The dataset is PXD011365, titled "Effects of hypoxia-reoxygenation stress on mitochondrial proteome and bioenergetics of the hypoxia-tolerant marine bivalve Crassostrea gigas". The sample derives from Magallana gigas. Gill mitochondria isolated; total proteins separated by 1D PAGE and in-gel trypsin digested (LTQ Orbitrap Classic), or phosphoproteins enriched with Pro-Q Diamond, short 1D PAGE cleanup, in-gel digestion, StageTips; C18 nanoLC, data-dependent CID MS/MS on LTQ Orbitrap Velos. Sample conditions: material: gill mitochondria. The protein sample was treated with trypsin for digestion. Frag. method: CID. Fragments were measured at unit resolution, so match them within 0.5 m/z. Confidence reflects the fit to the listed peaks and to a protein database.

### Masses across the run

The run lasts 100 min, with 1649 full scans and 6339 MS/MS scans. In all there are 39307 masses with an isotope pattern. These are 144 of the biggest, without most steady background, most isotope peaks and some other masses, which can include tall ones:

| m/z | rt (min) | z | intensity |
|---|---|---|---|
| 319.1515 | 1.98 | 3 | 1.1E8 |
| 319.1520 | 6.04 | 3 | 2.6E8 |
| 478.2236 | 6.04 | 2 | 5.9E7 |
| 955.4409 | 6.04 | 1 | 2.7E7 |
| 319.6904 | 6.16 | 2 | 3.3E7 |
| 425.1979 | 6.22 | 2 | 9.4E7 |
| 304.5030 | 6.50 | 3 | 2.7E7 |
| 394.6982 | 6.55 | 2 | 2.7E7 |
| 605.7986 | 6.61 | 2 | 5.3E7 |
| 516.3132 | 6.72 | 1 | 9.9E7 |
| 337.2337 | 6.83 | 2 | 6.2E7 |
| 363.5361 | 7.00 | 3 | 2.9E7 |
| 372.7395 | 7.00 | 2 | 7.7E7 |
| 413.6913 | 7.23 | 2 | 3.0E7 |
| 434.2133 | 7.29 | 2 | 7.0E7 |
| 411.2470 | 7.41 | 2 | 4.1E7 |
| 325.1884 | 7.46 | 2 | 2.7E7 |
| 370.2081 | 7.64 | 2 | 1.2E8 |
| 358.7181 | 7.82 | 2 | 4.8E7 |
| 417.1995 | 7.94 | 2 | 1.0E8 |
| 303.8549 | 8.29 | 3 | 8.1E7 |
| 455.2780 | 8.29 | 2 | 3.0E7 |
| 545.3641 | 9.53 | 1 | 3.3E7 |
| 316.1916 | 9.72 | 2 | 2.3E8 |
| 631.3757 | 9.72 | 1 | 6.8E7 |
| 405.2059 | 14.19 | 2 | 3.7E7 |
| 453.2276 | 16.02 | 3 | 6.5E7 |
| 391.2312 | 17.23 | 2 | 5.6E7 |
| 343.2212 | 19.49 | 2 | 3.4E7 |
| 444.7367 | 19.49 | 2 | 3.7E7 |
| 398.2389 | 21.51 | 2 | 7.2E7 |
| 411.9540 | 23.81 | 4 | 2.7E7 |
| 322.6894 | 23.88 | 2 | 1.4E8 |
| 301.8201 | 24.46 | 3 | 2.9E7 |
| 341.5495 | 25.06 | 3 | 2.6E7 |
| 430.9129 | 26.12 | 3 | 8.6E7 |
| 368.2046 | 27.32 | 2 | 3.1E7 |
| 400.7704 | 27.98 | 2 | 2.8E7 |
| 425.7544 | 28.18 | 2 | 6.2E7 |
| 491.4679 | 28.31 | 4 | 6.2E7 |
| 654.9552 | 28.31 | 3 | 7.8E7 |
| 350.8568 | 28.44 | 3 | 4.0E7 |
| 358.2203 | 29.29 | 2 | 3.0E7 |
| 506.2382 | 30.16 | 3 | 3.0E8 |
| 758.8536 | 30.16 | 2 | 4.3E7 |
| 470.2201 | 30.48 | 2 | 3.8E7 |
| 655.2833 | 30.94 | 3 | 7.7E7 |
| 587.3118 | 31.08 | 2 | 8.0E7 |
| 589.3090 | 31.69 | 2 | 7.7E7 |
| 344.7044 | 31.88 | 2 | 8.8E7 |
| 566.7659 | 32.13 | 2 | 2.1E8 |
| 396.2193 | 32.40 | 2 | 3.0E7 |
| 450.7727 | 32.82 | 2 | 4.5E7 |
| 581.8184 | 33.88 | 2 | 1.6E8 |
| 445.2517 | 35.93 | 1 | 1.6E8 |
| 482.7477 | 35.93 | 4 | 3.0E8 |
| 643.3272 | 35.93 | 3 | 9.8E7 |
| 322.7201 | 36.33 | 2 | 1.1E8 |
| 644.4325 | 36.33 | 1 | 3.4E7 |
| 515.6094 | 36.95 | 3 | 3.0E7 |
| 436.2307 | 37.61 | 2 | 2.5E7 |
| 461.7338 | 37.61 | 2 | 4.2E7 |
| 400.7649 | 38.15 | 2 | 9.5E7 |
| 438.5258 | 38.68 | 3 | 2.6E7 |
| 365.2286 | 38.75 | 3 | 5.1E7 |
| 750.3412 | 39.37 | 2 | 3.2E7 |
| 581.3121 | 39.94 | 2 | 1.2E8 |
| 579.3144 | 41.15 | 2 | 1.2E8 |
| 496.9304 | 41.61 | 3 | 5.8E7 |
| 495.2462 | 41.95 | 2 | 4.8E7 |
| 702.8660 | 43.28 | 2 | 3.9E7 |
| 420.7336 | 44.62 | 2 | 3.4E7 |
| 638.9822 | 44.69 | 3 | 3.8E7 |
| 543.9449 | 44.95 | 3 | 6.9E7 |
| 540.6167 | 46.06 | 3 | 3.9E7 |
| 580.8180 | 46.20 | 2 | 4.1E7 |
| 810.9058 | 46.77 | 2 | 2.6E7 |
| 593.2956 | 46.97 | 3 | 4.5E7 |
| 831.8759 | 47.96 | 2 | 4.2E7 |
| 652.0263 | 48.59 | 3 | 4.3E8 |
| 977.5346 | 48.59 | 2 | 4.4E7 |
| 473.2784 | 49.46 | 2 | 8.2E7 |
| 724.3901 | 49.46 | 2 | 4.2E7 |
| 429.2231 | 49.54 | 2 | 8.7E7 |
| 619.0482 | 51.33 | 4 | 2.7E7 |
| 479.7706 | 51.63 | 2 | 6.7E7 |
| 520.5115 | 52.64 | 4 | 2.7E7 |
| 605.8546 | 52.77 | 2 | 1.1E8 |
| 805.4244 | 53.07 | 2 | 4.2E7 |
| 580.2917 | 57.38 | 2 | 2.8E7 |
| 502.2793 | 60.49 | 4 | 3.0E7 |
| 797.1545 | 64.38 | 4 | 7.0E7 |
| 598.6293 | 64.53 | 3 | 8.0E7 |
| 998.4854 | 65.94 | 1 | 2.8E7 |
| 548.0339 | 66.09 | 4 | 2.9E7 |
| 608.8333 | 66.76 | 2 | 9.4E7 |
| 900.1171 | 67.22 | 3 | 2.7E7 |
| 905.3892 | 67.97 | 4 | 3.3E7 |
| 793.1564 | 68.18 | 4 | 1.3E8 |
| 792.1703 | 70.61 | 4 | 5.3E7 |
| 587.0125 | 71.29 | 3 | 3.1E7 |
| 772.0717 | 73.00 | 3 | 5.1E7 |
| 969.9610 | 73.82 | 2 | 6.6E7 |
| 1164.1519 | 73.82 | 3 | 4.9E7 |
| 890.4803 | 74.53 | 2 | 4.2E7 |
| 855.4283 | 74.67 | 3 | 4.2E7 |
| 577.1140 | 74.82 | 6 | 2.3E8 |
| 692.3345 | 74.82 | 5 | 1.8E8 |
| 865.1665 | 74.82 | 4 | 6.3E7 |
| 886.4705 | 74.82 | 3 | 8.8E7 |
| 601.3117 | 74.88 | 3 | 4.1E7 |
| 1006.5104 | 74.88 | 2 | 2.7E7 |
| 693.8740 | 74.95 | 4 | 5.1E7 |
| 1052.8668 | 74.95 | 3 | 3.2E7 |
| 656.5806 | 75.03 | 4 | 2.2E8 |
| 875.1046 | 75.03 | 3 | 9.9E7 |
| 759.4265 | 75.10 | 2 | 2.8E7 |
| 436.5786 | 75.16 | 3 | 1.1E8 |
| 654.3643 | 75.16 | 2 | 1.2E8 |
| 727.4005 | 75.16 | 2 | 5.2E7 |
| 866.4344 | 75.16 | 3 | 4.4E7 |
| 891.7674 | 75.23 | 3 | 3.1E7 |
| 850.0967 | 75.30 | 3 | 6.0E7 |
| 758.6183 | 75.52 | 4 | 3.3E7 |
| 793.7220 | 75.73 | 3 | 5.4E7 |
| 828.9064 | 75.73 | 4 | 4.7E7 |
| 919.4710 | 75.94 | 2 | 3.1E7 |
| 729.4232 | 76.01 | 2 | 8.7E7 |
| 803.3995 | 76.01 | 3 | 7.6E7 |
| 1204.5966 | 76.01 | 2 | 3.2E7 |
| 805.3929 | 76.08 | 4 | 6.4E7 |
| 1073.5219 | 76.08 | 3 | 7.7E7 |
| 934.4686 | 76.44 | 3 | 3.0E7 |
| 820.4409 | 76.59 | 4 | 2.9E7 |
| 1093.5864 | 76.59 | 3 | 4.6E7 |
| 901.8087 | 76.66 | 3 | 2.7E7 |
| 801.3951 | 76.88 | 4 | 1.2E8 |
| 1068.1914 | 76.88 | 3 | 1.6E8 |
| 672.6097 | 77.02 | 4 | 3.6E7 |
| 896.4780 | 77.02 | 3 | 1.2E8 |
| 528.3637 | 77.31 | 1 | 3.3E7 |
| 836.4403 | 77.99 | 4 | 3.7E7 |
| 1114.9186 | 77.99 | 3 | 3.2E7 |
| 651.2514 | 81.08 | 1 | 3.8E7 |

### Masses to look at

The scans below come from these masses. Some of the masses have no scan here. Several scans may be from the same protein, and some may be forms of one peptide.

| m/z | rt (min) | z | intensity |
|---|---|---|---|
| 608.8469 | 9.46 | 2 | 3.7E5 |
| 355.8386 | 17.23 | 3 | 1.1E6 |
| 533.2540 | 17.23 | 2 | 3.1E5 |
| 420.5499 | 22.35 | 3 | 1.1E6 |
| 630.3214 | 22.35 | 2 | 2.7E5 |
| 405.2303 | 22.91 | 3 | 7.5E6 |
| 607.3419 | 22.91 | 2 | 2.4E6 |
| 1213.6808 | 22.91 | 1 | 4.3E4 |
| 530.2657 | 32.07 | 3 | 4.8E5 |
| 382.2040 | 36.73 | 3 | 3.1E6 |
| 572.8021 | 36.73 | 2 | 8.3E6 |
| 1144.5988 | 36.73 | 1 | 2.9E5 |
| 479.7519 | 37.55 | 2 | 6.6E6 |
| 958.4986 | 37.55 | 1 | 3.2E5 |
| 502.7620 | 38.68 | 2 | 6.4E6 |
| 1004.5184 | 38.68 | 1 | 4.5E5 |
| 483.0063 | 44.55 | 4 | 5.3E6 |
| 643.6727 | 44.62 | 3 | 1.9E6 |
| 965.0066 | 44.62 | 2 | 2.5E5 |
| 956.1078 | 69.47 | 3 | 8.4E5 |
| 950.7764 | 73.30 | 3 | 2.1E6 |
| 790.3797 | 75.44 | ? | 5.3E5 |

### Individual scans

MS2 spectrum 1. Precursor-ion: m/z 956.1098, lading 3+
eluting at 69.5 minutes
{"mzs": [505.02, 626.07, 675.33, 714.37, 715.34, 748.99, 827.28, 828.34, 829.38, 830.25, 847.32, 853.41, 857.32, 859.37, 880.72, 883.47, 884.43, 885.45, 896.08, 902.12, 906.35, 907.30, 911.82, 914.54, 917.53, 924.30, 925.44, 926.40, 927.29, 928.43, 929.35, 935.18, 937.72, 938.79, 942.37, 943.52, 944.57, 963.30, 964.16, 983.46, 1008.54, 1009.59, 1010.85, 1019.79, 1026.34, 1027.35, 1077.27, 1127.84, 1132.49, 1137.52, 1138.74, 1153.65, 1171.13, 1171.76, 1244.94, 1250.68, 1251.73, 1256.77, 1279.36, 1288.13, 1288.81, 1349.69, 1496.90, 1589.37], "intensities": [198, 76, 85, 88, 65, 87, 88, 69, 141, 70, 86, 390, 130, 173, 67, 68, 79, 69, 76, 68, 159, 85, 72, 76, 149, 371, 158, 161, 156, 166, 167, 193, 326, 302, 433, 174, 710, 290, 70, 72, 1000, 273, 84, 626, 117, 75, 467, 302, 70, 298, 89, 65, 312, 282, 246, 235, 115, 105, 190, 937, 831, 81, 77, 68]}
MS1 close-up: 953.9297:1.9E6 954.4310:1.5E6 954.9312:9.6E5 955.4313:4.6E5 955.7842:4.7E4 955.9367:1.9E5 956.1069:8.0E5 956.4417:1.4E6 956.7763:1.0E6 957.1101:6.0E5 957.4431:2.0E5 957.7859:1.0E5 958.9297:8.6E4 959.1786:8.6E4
First choice: YQSM(+15.99)STDIPDTDFVLEPHIEEIDR (confidence 99%)
From: 3-hydroxyisobutyryl-CoA hydrolase, mitochondrial (A0A8W8N724, Magallana gigas)
Identified fragments: {"y8": 1008.54, "y8(2+)": 505.02, "y9": 1137.52, "y10": 1250.68, "y10(2+)": 626.07, "y11": 1349.69, "y11(2+)": 675.33, "y12": 1496.90, "y12(2+)": 748.99, "y14(2+)": 857.32, "y16(2+)": 963.30, "y17(2+)": 1019.79, "y18(2+)": 1077.27, "y19(2+)": 1127.84, "y20(2+)": 1171.13, "y21(2+)": 1244.94, "y22(2+)": 1288.13, "y22(3+)": 859.37, "b6": 714.37, "b7": 829.38, "b8": 942.37, "b8-H2O": 924.30, "b7 isotope": 830.25, "b8-H2O isotope": 925.44, "b8 isotope": 943.52, "y8 isotope": 1009.59, "y10 isotope": 1251.73}

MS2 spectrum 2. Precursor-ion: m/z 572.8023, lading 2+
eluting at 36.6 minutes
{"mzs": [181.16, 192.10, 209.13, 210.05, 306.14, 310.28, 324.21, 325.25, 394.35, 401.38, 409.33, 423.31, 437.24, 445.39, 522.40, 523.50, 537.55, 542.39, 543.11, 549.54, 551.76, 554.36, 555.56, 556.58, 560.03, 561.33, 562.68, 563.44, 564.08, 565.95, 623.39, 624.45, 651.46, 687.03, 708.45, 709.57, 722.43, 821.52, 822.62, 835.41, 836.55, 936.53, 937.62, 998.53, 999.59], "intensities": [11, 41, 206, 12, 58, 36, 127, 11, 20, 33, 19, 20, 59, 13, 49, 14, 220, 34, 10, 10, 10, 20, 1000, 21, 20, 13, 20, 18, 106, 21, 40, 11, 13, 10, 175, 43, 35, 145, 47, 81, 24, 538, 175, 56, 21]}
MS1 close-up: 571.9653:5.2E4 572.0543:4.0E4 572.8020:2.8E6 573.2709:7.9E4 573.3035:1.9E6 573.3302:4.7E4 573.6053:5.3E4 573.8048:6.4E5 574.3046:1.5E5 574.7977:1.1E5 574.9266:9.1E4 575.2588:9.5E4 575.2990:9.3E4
First choice: AHDIGEVLYK (confidence 99%)
From: 3-hydroxyisobutyryl-CoA hydrolase, mitochondrial (A0A8W8N724, Magallana gigas)
Identified fragments: {"y2": 310.28, "y3": 423.31, "y4": 522.40, "y6": 708.45, "y7": 821.52, "y8": 936.53, "y9(2+)": 537.55, "b2": 209.13, "b3": 324.21, "b4": 437.24, "b6": 623.39, "b7": 722.43, "b8": 835.41, "b9": 998.53, "b2-NH3": 192.10, "b3-H2O": 306.14, "a2": 181.16, "precursor-H2O(2+)": 564.08, "y4 isotope": 523.50, "b6 isotope": 624.45, "y6 isotope": 709.57, "y7 isotope": 822.62, "b8 isotope": 836.55, "y8 isotope": 937.62, "b9 isotope": 999.59}

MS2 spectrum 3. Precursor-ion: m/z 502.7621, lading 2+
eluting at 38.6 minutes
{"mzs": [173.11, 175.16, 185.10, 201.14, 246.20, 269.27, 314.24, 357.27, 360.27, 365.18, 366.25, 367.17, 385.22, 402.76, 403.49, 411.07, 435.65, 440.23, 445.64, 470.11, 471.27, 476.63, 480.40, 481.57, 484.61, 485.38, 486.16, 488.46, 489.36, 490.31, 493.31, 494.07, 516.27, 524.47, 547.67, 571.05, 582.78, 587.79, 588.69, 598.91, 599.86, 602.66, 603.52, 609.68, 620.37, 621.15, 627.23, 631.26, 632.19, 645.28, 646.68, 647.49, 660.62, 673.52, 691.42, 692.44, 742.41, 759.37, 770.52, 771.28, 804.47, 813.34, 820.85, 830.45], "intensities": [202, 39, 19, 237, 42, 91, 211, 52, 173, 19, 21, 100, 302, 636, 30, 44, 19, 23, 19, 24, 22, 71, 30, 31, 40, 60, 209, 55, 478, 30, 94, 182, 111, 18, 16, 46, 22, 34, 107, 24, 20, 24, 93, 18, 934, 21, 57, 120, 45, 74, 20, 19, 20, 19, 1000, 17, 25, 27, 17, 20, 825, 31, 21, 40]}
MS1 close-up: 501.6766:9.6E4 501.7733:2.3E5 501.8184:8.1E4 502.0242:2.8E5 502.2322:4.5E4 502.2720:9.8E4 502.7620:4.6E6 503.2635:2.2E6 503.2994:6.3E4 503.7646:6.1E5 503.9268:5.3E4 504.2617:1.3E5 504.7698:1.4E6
First choice: SLLAMENAR (confidence 99%)
From: 3-hydroxyisobutyryl-CoA hydrolase, mitochondrial (A0A8W8N724, Magallana gigas)
Identified fragments: {"y1": 175.16, "y2": 246.20, "y3": 360.27, "y4": 489.36, "y5": 620.37, "y6": 691.42, "y7": 804.47, "y7(2+)": 402.76, "b2": 201.14, "b3": 314.24, "b4": 385.22, "b5": 516.27, "b6": 645.28, "b7": 759.37, "b8": 830.45, "b7-NH3": 742.41, "b8-NH3": 813.34, "a2": 173.11, "a4": 357.27, "precursor-H2O(2+)": 494.07, "y4 isotope": 490.31, "y6 isotope": 692.44}

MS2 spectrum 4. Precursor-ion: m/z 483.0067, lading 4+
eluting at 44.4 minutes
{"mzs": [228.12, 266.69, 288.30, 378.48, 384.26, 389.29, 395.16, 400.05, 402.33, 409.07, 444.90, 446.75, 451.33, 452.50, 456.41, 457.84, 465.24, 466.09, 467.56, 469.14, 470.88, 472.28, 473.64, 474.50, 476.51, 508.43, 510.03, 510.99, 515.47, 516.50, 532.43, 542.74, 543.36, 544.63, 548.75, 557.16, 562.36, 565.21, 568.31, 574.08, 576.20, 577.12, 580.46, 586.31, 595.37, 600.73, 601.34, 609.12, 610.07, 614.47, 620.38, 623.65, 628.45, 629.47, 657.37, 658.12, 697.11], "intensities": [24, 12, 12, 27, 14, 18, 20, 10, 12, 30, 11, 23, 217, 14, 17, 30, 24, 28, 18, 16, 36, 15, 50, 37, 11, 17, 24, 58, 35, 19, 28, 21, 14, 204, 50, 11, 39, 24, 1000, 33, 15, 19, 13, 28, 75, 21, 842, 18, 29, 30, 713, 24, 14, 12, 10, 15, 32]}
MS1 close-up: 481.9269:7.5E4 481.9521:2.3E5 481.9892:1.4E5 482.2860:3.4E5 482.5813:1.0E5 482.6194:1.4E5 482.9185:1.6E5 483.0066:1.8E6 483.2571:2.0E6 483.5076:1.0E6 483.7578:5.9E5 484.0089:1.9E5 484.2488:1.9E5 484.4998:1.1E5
First choice: AGVATHFVQSDKLADLEK (confidence 99%)
From: 3-hydroxyisobutyryl-CoA hydrolase, mitochondrial (A0A8W8N724, Magallana gigas)
Identified fragments: {"y12(2+)": 697.11, "y14(3+)": 544.63, "y15(3+)": 568.31, "y16(3+)": 601.34, "y17(3+)": 620.38, "b3": 228.12}

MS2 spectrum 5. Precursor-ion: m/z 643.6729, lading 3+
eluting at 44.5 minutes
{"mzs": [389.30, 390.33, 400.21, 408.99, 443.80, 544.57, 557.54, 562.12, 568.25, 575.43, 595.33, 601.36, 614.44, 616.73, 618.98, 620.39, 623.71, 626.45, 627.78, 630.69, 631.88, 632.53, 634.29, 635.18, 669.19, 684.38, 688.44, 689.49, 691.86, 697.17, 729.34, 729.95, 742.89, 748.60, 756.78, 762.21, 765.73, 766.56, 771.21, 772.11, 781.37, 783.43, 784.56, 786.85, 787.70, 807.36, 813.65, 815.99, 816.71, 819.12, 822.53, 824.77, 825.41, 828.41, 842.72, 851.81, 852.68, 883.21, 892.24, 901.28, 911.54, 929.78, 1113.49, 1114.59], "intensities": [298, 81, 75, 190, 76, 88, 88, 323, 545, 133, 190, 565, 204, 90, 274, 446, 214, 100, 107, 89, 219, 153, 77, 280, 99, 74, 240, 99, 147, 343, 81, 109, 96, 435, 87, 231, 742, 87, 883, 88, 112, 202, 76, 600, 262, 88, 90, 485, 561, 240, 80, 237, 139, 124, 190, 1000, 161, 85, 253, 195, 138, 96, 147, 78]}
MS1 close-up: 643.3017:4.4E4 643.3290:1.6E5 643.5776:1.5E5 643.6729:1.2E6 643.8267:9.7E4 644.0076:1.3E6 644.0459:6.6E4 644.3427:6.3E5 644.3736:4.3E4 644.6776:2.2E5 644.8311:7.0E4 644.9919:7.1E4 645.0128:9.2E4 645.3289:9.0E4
Same neutral mass as scan 4, at another charge and at about the same time. The peaks in common include that scan's y12(2+), y15(3+), y16(3+) and y17(3+).
First choice: AGVATHFVQSDKLADLEK (confidence 99%)
From: 3-hydroxyisobutyryl-CoA hydrolase, mitochondrial (A0A8W8N724, Magallana gigas)
Identified fragments: {"y3": 389.30, "y5": 575.43, "y6": 688.44, "y11(2+)": 623.71, "y12(2+)": 697.17, "y13(2+)": 765.73, "y14(2+)": 815.99, "y15(2+)": 851.81, "y15(3+)": 568.25, "y16(2+)": 901.28, "y16(3+)": 601.36, "y17(2+)": 929.78, "y17(3+)": 620.39, "b5": 400.21, "b7": 684.38, "b8": 783.43, "b9": 911.54, "b11": 1113.49, "b11(2+)": 557.54, "b15(2+)": 771.21, "b17(2+) or y16-H2O(2+)": 892.24, "y3 isotope": 390.33, "y6 isotope": 689.49, "b8 isotope": 784.56, "b11 isotope": 1114.59}

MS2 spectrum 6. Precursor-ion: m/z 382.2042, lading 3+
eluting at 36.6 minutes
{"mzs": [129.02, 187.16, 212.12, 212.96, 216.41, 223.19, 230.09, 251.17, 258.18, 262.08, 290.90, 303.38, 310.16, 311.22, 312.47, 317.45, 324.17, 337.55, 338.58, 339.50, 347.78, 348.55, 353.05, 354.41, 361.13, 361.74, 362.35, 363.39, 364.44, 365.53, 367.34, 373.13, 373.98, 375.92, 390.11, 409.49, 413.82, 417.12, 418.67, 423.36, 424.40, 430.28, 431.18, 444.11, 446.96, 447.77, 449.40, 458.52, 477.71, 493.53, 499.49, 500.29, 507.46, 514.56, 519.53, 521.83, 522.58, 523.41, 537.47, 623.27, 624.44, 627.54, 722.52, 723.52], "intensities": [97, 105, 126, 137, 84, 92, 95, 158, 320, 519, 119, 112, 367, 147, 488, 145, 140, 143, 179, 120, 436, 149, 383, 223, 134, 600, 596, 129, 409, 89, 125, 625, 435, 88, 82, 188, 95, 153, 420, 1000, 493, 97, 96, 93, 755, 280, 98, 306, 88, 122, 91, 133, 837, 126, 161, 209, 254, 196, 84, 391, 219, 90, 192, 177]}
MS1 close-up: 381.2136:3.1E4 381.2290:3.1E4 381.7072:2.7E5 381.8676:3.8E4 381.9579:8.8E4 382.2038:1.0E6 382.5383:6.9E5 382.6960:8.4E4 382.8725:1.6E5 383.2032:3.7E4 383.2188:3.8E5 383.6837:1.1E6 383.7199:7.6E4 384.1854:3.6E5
The same neutral mass as scan 2, in a different charge state and at about the same time. Recurring here: scan 2's b3, b6, b7, y2, y3, y4 and y9(2+).
First choice: AHDIGEVLYK (confidence 99%)
From: 3-hydroxyisobutyryl-CoA hydrolase, mitochondrial (A0A8W8N724, Magallana gigas)
Identified fragments: {"y2": 310.16, "y3": 423.36, "y4": 522.58, "y9(2+)": 537.47, "b3": 324.17, "b6": 623.27, "b6(2+)": 312.47, "b7": 722.52, "b7(2+)": 361.74, "b8(2+)": 418.67}

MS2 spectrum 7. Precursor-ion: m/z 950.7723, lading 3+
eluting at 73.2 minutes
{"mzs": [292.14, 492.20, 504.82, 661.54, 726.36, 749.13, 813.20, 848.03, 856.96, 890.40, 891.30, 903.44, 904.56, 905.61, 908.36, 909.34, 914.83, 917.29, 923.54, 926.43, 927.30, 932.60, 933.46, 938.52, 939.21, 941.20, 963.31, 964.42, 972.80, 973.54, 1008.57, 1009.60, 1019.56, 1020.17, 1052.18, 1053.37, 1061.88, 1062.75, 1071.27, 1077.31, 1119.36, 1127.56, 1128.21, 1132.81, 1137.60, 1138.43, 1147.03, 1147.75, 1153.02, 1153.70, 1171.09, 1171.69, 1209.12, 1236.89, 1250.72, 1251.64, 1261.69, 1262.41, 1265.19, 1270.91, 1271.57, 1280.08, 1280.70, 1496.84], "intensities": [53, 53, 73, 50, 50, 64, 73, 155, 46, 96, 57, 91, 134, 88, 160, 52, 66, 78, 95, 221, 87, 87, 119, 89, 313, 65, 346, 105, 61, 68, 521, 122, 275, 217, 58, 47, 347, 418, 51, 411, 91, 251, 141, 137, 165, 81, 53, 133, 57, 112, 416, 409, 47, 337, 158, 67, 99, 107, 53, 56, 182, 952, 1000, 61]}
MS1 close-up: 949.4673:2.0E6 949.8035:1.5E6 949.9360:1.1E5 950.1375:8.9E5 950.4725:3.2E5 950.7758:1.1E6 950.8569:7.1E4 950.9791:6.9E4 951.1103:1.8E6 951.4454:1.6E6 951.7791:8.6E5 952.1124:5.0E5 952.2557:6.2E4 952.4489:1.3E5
Compared with scan 1, this peptide measures about 16.01 Da lighter. Shared peaks include that scan's y12, y12(2+), y14(2+), y16(2+), y17(2+), y18(2+), y19(2+) and y20(2+). Moved by the same mass, divided by the ion's charge: that scan's b7 to 813.20, b8 to 926.43, y21(2+) to 1236.89, y22(2+) to 1280.08.
First choice: YQSMSTDIPDTDFVLEPHIEEIDR (confidence 99%)
From: 3-hydroxyisobutyryl-CoA hydrolase, mitochondrial (A0A8W8N724, Magallana gigas)
Identified fragments: {"y5": 661.54, "y8": 1008.57, "y8(2+)": 504.82, "y9": 1137.60, "y10": 1250.72, "y12": 1496.84, "y12(2+)": 749.13, "y14(2+)": 856.96, "y15(2+)": 914.83, "y16(2+)": 963.31, "y17(2+)": 1019.56, "y18(2+)": 1077.31, "y19(2+)": 1127.56, "y20(2+)": 1171.09, "y21(2+)": 1236.89, "y22(2+)": 1280.08, "b2": 292.14, "b7": 813.20, "b8": 926.43, "b4-H2O": 492.20, "b8-H2O": 908.36, "y14-H2O(2+) or y22-H2O(3+)": 848.03, "b8 isotope": 927.30, "y8 isotope": 1009.60, "y10 isotope": 1251.64}

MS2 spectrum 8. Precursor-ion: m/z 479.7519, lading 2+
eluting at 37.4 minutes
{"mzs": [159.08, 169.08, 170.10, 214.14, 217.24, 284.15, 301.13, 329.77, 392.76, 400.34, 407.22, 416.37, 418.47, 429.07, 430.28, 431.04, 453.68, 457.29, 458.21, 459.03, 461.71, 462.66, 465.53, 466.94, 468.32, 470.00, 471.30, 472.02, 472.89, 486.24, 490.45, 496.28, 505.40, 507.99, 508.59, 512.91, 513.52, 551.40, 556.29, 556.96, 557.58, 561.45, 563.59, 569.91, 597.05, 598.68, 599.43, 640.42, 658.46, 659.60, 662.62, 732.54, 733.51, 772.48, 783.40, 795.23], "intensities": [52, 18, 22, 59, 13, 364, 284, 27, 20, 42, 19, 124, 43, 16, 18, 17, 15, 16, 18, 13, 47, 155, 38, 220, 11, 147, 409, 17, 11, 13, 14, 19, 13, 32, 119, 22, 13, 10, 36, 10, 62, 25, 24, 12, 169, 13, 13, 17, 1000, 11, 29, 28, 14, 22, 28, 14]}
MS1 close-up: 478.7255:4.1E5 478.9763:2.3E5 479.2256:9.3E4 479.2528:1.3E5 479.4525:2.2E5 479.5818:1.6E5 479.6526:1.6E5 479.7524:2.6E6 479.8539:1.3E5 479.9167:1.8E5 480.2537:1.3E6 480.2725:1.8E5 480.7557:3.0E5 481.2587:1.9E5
First choice: WNPATLEK (confidence 98%)
From: 3-hydroxyisobutyryl-CoA hydrolase, mitochondrial (A0A8W8N724, Magallana gigas)
Identified fragments: {"y5": 561.45, "y6": 658.46, "y6(2+)": 329.77, "y7": 772.48, "b2": 301.13, "b2-NH3": 284.15, "y6 isotope": 659.60}

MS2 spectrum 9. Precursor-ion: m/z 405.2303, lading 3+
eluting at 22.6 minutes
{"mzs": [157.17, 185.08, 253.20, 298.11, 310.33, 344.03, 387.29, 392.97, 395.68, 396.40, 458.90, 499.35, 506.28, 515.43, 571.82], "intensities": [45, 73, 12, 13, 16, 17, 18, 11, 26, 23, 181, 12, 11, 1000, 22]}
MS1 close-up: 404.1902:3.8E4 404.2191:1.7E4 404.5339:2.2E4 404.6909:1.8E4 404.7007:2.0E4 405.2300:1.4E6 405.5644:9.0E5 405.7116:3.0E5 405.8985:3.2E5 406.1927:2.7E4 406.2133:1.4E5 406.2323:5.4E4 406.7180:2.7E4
First choice: ALLVDKDQSPK (confidence 90%)
From: 3-hydroxyisobutyryl-CoA hydrolase, mitochondrial (A0A8W8N724, Magallana gigas)
Identified fragments: {"y8(2+)": 458.90, "y9(2+)": 515.43, "y10(2+)": 571.82, "b2": 185.08}

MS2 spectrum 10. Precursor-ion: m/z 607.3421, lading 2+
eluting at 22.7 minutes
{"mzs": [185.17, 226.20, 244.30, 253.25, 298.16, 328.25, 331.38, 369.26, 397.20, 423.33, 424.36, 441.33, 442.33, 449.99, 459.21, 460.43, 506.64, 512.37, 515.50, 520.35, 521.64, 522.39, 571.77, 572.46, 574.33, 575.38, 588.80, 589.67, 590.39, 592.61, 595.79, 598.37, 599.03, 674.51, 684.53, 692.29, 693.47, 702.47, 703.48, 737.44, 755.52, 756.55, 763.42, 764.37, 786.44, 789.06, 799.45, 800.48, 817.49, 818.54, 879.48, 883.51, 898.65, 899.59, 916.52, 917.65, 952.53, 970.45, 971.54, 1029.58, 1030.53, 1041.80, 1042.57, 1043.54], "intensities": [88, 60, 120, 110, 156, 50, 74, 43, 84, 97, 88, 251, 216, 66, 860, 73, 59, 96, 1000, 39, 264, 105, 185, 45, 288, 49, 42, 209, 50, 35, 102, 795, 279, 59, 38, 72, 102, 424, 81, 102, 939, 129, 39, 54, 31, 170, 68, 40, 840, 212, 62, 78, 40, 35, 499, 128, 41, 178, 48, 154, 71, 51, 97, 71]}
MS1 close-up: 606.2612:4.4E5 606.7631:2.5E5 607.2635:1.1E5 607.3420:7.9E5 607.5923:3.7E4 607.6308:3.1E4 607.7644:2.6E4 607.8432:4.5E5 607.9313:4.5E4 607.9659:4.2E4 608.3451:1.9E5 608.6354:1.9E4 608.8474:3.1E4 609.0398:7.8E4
Same neutral mass as scan 9, in a different charge state and at about the same time. Shared peaks include scan 9's b2, y9(2+) and y10(2+).
First choice: ALLVDKDQSPK (confidence 99%)
From: 3-hydroxyisobutyryl-CoA hydrolase, mitochondrial (A0A8W8N724, Magallana gigas)
Identified fragments: {"y2": 244.30, "y3": 331.38, "y4": 459.21, "y5": 574.33, "y6": 702.47, "y7": 817.49, "y8": 916.52, "y9": 1029.58, "y9(2+)": 515.50, "y10(2+)": 571.77, "b2": 185.17, "b3": 298.16, "b4": 397.20, "b5": 512.37, "b7": 755.52, "b8": 883.51, "b9": 970.45, "y2-H2O": 226.20, "y4-H2O": 441.33, "y6-H2O": 684.53, "y7-H2O": 799.45, "y8-H2O": 898.65, "b7-H2O": 737.44, "b9-H2O": 952.53, "precursor-H2O(2+)": 598.37, "y5 isotope": 575.38, "y6 isotope": 703.48, "b7 isotope": 756.55, "y7 isotope": 818.54, "y8 isotope": 917.65, "b9 isotope": 971.54, "y9 isotope": 1030.53}

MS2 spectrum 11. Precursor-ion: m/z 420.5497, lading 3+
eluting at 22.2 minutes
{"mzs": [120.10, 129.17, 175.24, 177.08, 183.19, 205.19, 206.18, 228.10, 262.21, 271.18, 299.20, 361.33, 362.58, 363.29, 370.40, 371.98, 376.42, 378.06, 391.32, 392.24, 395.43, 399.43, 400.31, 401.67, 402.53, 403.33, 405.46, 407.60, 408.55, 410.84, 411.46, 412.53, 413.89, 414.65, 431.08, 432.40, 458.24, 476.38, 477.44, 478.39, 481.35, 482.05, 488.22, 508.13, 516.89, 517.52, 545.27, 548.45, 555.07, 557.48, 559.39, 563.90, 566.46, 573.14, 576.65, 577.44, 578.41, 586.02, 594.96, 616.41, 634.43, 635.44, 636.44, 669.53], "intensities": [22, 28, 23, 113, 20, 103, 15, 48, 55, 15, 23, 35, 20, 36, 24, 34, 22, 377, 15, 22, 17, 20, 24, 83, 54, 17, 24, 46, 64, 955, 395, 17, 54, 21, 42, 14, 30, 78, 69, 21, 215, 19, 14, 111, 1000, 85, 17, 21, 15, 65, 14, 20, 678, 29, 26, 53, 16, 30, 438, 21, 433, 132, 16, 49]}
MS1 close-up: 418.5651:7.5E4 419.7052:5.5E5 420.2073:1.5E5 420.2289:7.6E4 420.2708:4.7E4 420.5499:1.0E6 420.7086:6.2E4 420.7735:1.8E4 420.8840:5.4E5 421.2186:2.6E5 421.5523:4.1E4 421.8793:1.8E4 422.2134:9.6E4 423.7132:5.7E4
Against scan 5, the neutral mass is about 669.37 Da lighter. The peaks in common include that scan's b5. Moved by the same mass, divided by the ion's charge: scan 5's y14(2+) to 481.35 (y8(2+) here), y15(2+) to 516.89 (y9(2+) here), y16(2+) to 566.46 (y10(2+) here), y16(3+) to 378.06 (y10(3+) here), y17(2+) to 594.96 (y11(2+) here).
First choice: AGVATHFVQSDK (confidence 99%)
From: 3-hydroxyisobutyryl-CoA hydrolase, mitochondrial (A0A8W8N724, Magallana gigas)
Identified fragments: {"y2": 262.21, "y8(2+)": 481.35, "y9(2+)": 516.89, "y10(2+)": 566.46, "y10(3+)": 378.06, "y11(2+)": 594.96, "b3": 228.10, "b4": 299.20, "b5": 400.31, "b8(2+)": 392.24, "y9-H2O(2+) or y9-NH3(2+)": 508.13, "Imm-F": 120.10}

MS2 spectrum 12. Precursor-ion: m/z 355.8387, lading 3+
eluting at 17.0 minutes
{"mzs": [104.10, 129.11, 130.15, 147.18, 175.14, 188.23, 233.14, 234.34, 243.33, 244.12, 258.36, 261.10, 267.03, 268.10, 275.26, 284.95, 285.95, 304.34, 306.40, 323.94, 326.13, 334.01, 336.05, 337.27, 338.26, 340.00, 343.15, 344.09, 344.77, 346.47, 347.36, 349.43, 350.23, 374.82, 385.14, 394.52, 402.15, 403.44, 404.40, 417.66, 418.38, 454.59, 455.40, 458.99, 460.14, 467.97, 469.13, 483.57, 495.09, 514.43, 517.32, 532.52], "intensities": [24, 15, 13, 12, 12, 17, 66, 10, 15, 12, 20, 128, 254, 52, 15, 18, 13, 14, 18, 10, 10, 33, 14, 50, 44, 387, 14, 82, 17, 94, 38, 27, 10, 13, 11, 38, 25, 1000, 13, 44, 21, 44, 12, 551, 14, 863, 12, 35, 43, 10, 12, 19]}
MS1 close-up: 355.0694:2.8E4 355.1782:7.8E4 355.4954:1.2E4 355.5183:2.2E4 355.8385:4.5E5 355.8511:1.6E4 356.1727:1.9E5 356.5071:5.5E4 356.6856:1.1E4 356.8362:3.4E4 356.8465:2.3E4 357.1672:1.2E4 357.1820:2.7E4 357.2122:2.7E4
First choice: MEGSEWAKK (confidence 99%)
From: 3-hydroxyisobutyryl-CoA hydrolase, mitochondrial (A0A8W8N724, Magallana gigas)
Identified fragments: {"y3": 346.47, "y4(2+)": 267.03, "y7(2+)": 403.44, "y8(2+)": 467.97, "b2": 261.10, "y8-H2O(2+)": 458.99, "a2": 233.14}

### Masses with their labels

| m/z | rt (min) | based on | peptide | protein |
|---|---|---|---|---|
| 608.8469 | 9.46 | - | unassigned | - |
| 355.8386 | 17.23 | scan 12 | MEGSEWAKK | 3-hydroxyisobutyryl-CoA hydrolase, mitochondrial (A0A8W8N724) |
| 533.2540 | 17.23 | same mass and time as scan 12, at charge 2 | MEGSEWAKK | 3-hydroxyisobutyryl-CoA hydrolase, mitochondrial (A0A8W8N724) |
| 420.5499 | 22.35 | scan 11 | AGVATHFVQSDK | 3-hydroxyisobutyryl-CoA hydrolase, mitochondrial (A0A8W8N724) |
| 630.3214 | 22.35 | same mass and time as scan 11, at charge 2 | AGVATHFVQSDK | 3-hydroxyisobutyryl-CoA hydrolase, mitochondrial (A0A8W8N724) |
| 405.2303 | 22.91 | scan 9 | ALLVDKDQSPK | 3-hydroxyisobutyryl-CoA hydrolase, mitochondrial (A0A8W8N724) |
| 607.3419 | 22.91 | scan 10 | ALLVDKDQSPK | 3-hydroxyisobutyryl-CoA hydrolase, mitochondrial (A0A8W8N724) |
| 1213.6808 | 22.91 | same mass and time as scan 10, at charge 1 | ALLVDKDQSPK | 3-hydroxyisobutyryl-CoA hydrolase, mitochondrial (A0A8W8N724) |
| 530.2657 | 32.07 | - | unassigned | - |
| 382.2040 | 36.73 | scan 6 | AHDIGEVLYK | 3-hydroxyisobutyryl-CoA hydrolase, mitochondrial (A0A8W8N724) |
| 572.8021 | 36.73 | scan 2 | AHDIGEVLYK | 3-hydroxyisobutyryl-CoA hydrolase, mitochondrial (A0A8W8N724) |
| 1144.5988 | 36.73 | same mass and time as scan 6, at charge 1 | AHDIGEVLYK | 3-hydroxyisobutyryl-CoA hydrolase, mitochondrial (A0A8W8N724) |
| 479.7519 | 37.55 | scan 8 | WNPATLEK | 3-hydroxyisobutyryl-CoA hydrolase, mitochondrial (A0A8W8N724) |
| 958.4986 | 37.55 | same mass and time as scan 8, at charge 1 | WNPATLEK | 3-hydroxyisobutyryl-CoA hydrolase, mitochondrial (A0A8W8N724) |
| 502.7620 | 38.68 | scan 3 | SLLAMENAR | 3-hydroxyisobutyryl-CoA hydrolase, mitochondrial (A0A8W8N724) |
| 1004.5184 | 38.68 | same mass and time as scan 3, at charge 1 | SLLAMENAR | 3-hydroxyisobutyryl-CoA hydrolase, mitochondrial (A0A8W8N724) |
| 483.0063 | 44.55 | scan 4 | AGVATHFVQSDKLADLEK | 3-hydroxyisobutyryl-CoA hydrolase, mitochondrial (A0A8W8N724) |
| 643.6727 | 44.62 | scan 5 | AGVATHFVQSDKLADLEK | 3-hydroxyisobutyryl-CoA hydrolase, mitochondrial (A0A8W8N724) |
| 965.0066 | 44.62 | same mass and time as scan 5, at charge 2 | AGVATHFVQSDKLADLEK | 3-hydroxyisobutyryl-CoA hydrolase, mitochondrial (A0A8W8N724) |
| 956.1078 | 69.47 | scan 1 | YQSM(+15.99)STDIPDTDFVLEPHIEEIDR | 3-hydroxyisobutyryl-CoA hydrolase, mitochondrial (A0A8W8N724) |
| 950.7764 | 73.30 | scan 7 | YQSMSTDIPDTDFVLEPHIEEIDR | 3-hydroxyisobutyryl-CoA hydrolase, mitochondrial (A0A8W8N724) |
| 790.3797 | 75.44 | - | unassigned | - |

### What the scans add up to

- Scans 1, 2, 3, 4, 5, 6, 7, 8, 9, 10, 11 and 12: 8 peptides of 3-hydroxyisobutyryl-CoA hydrolase, mitochondrial (A0A8W8N724, Magallana gigas). These scans cover residues 254-314, 330-338 and 392-410 of its 431 residues.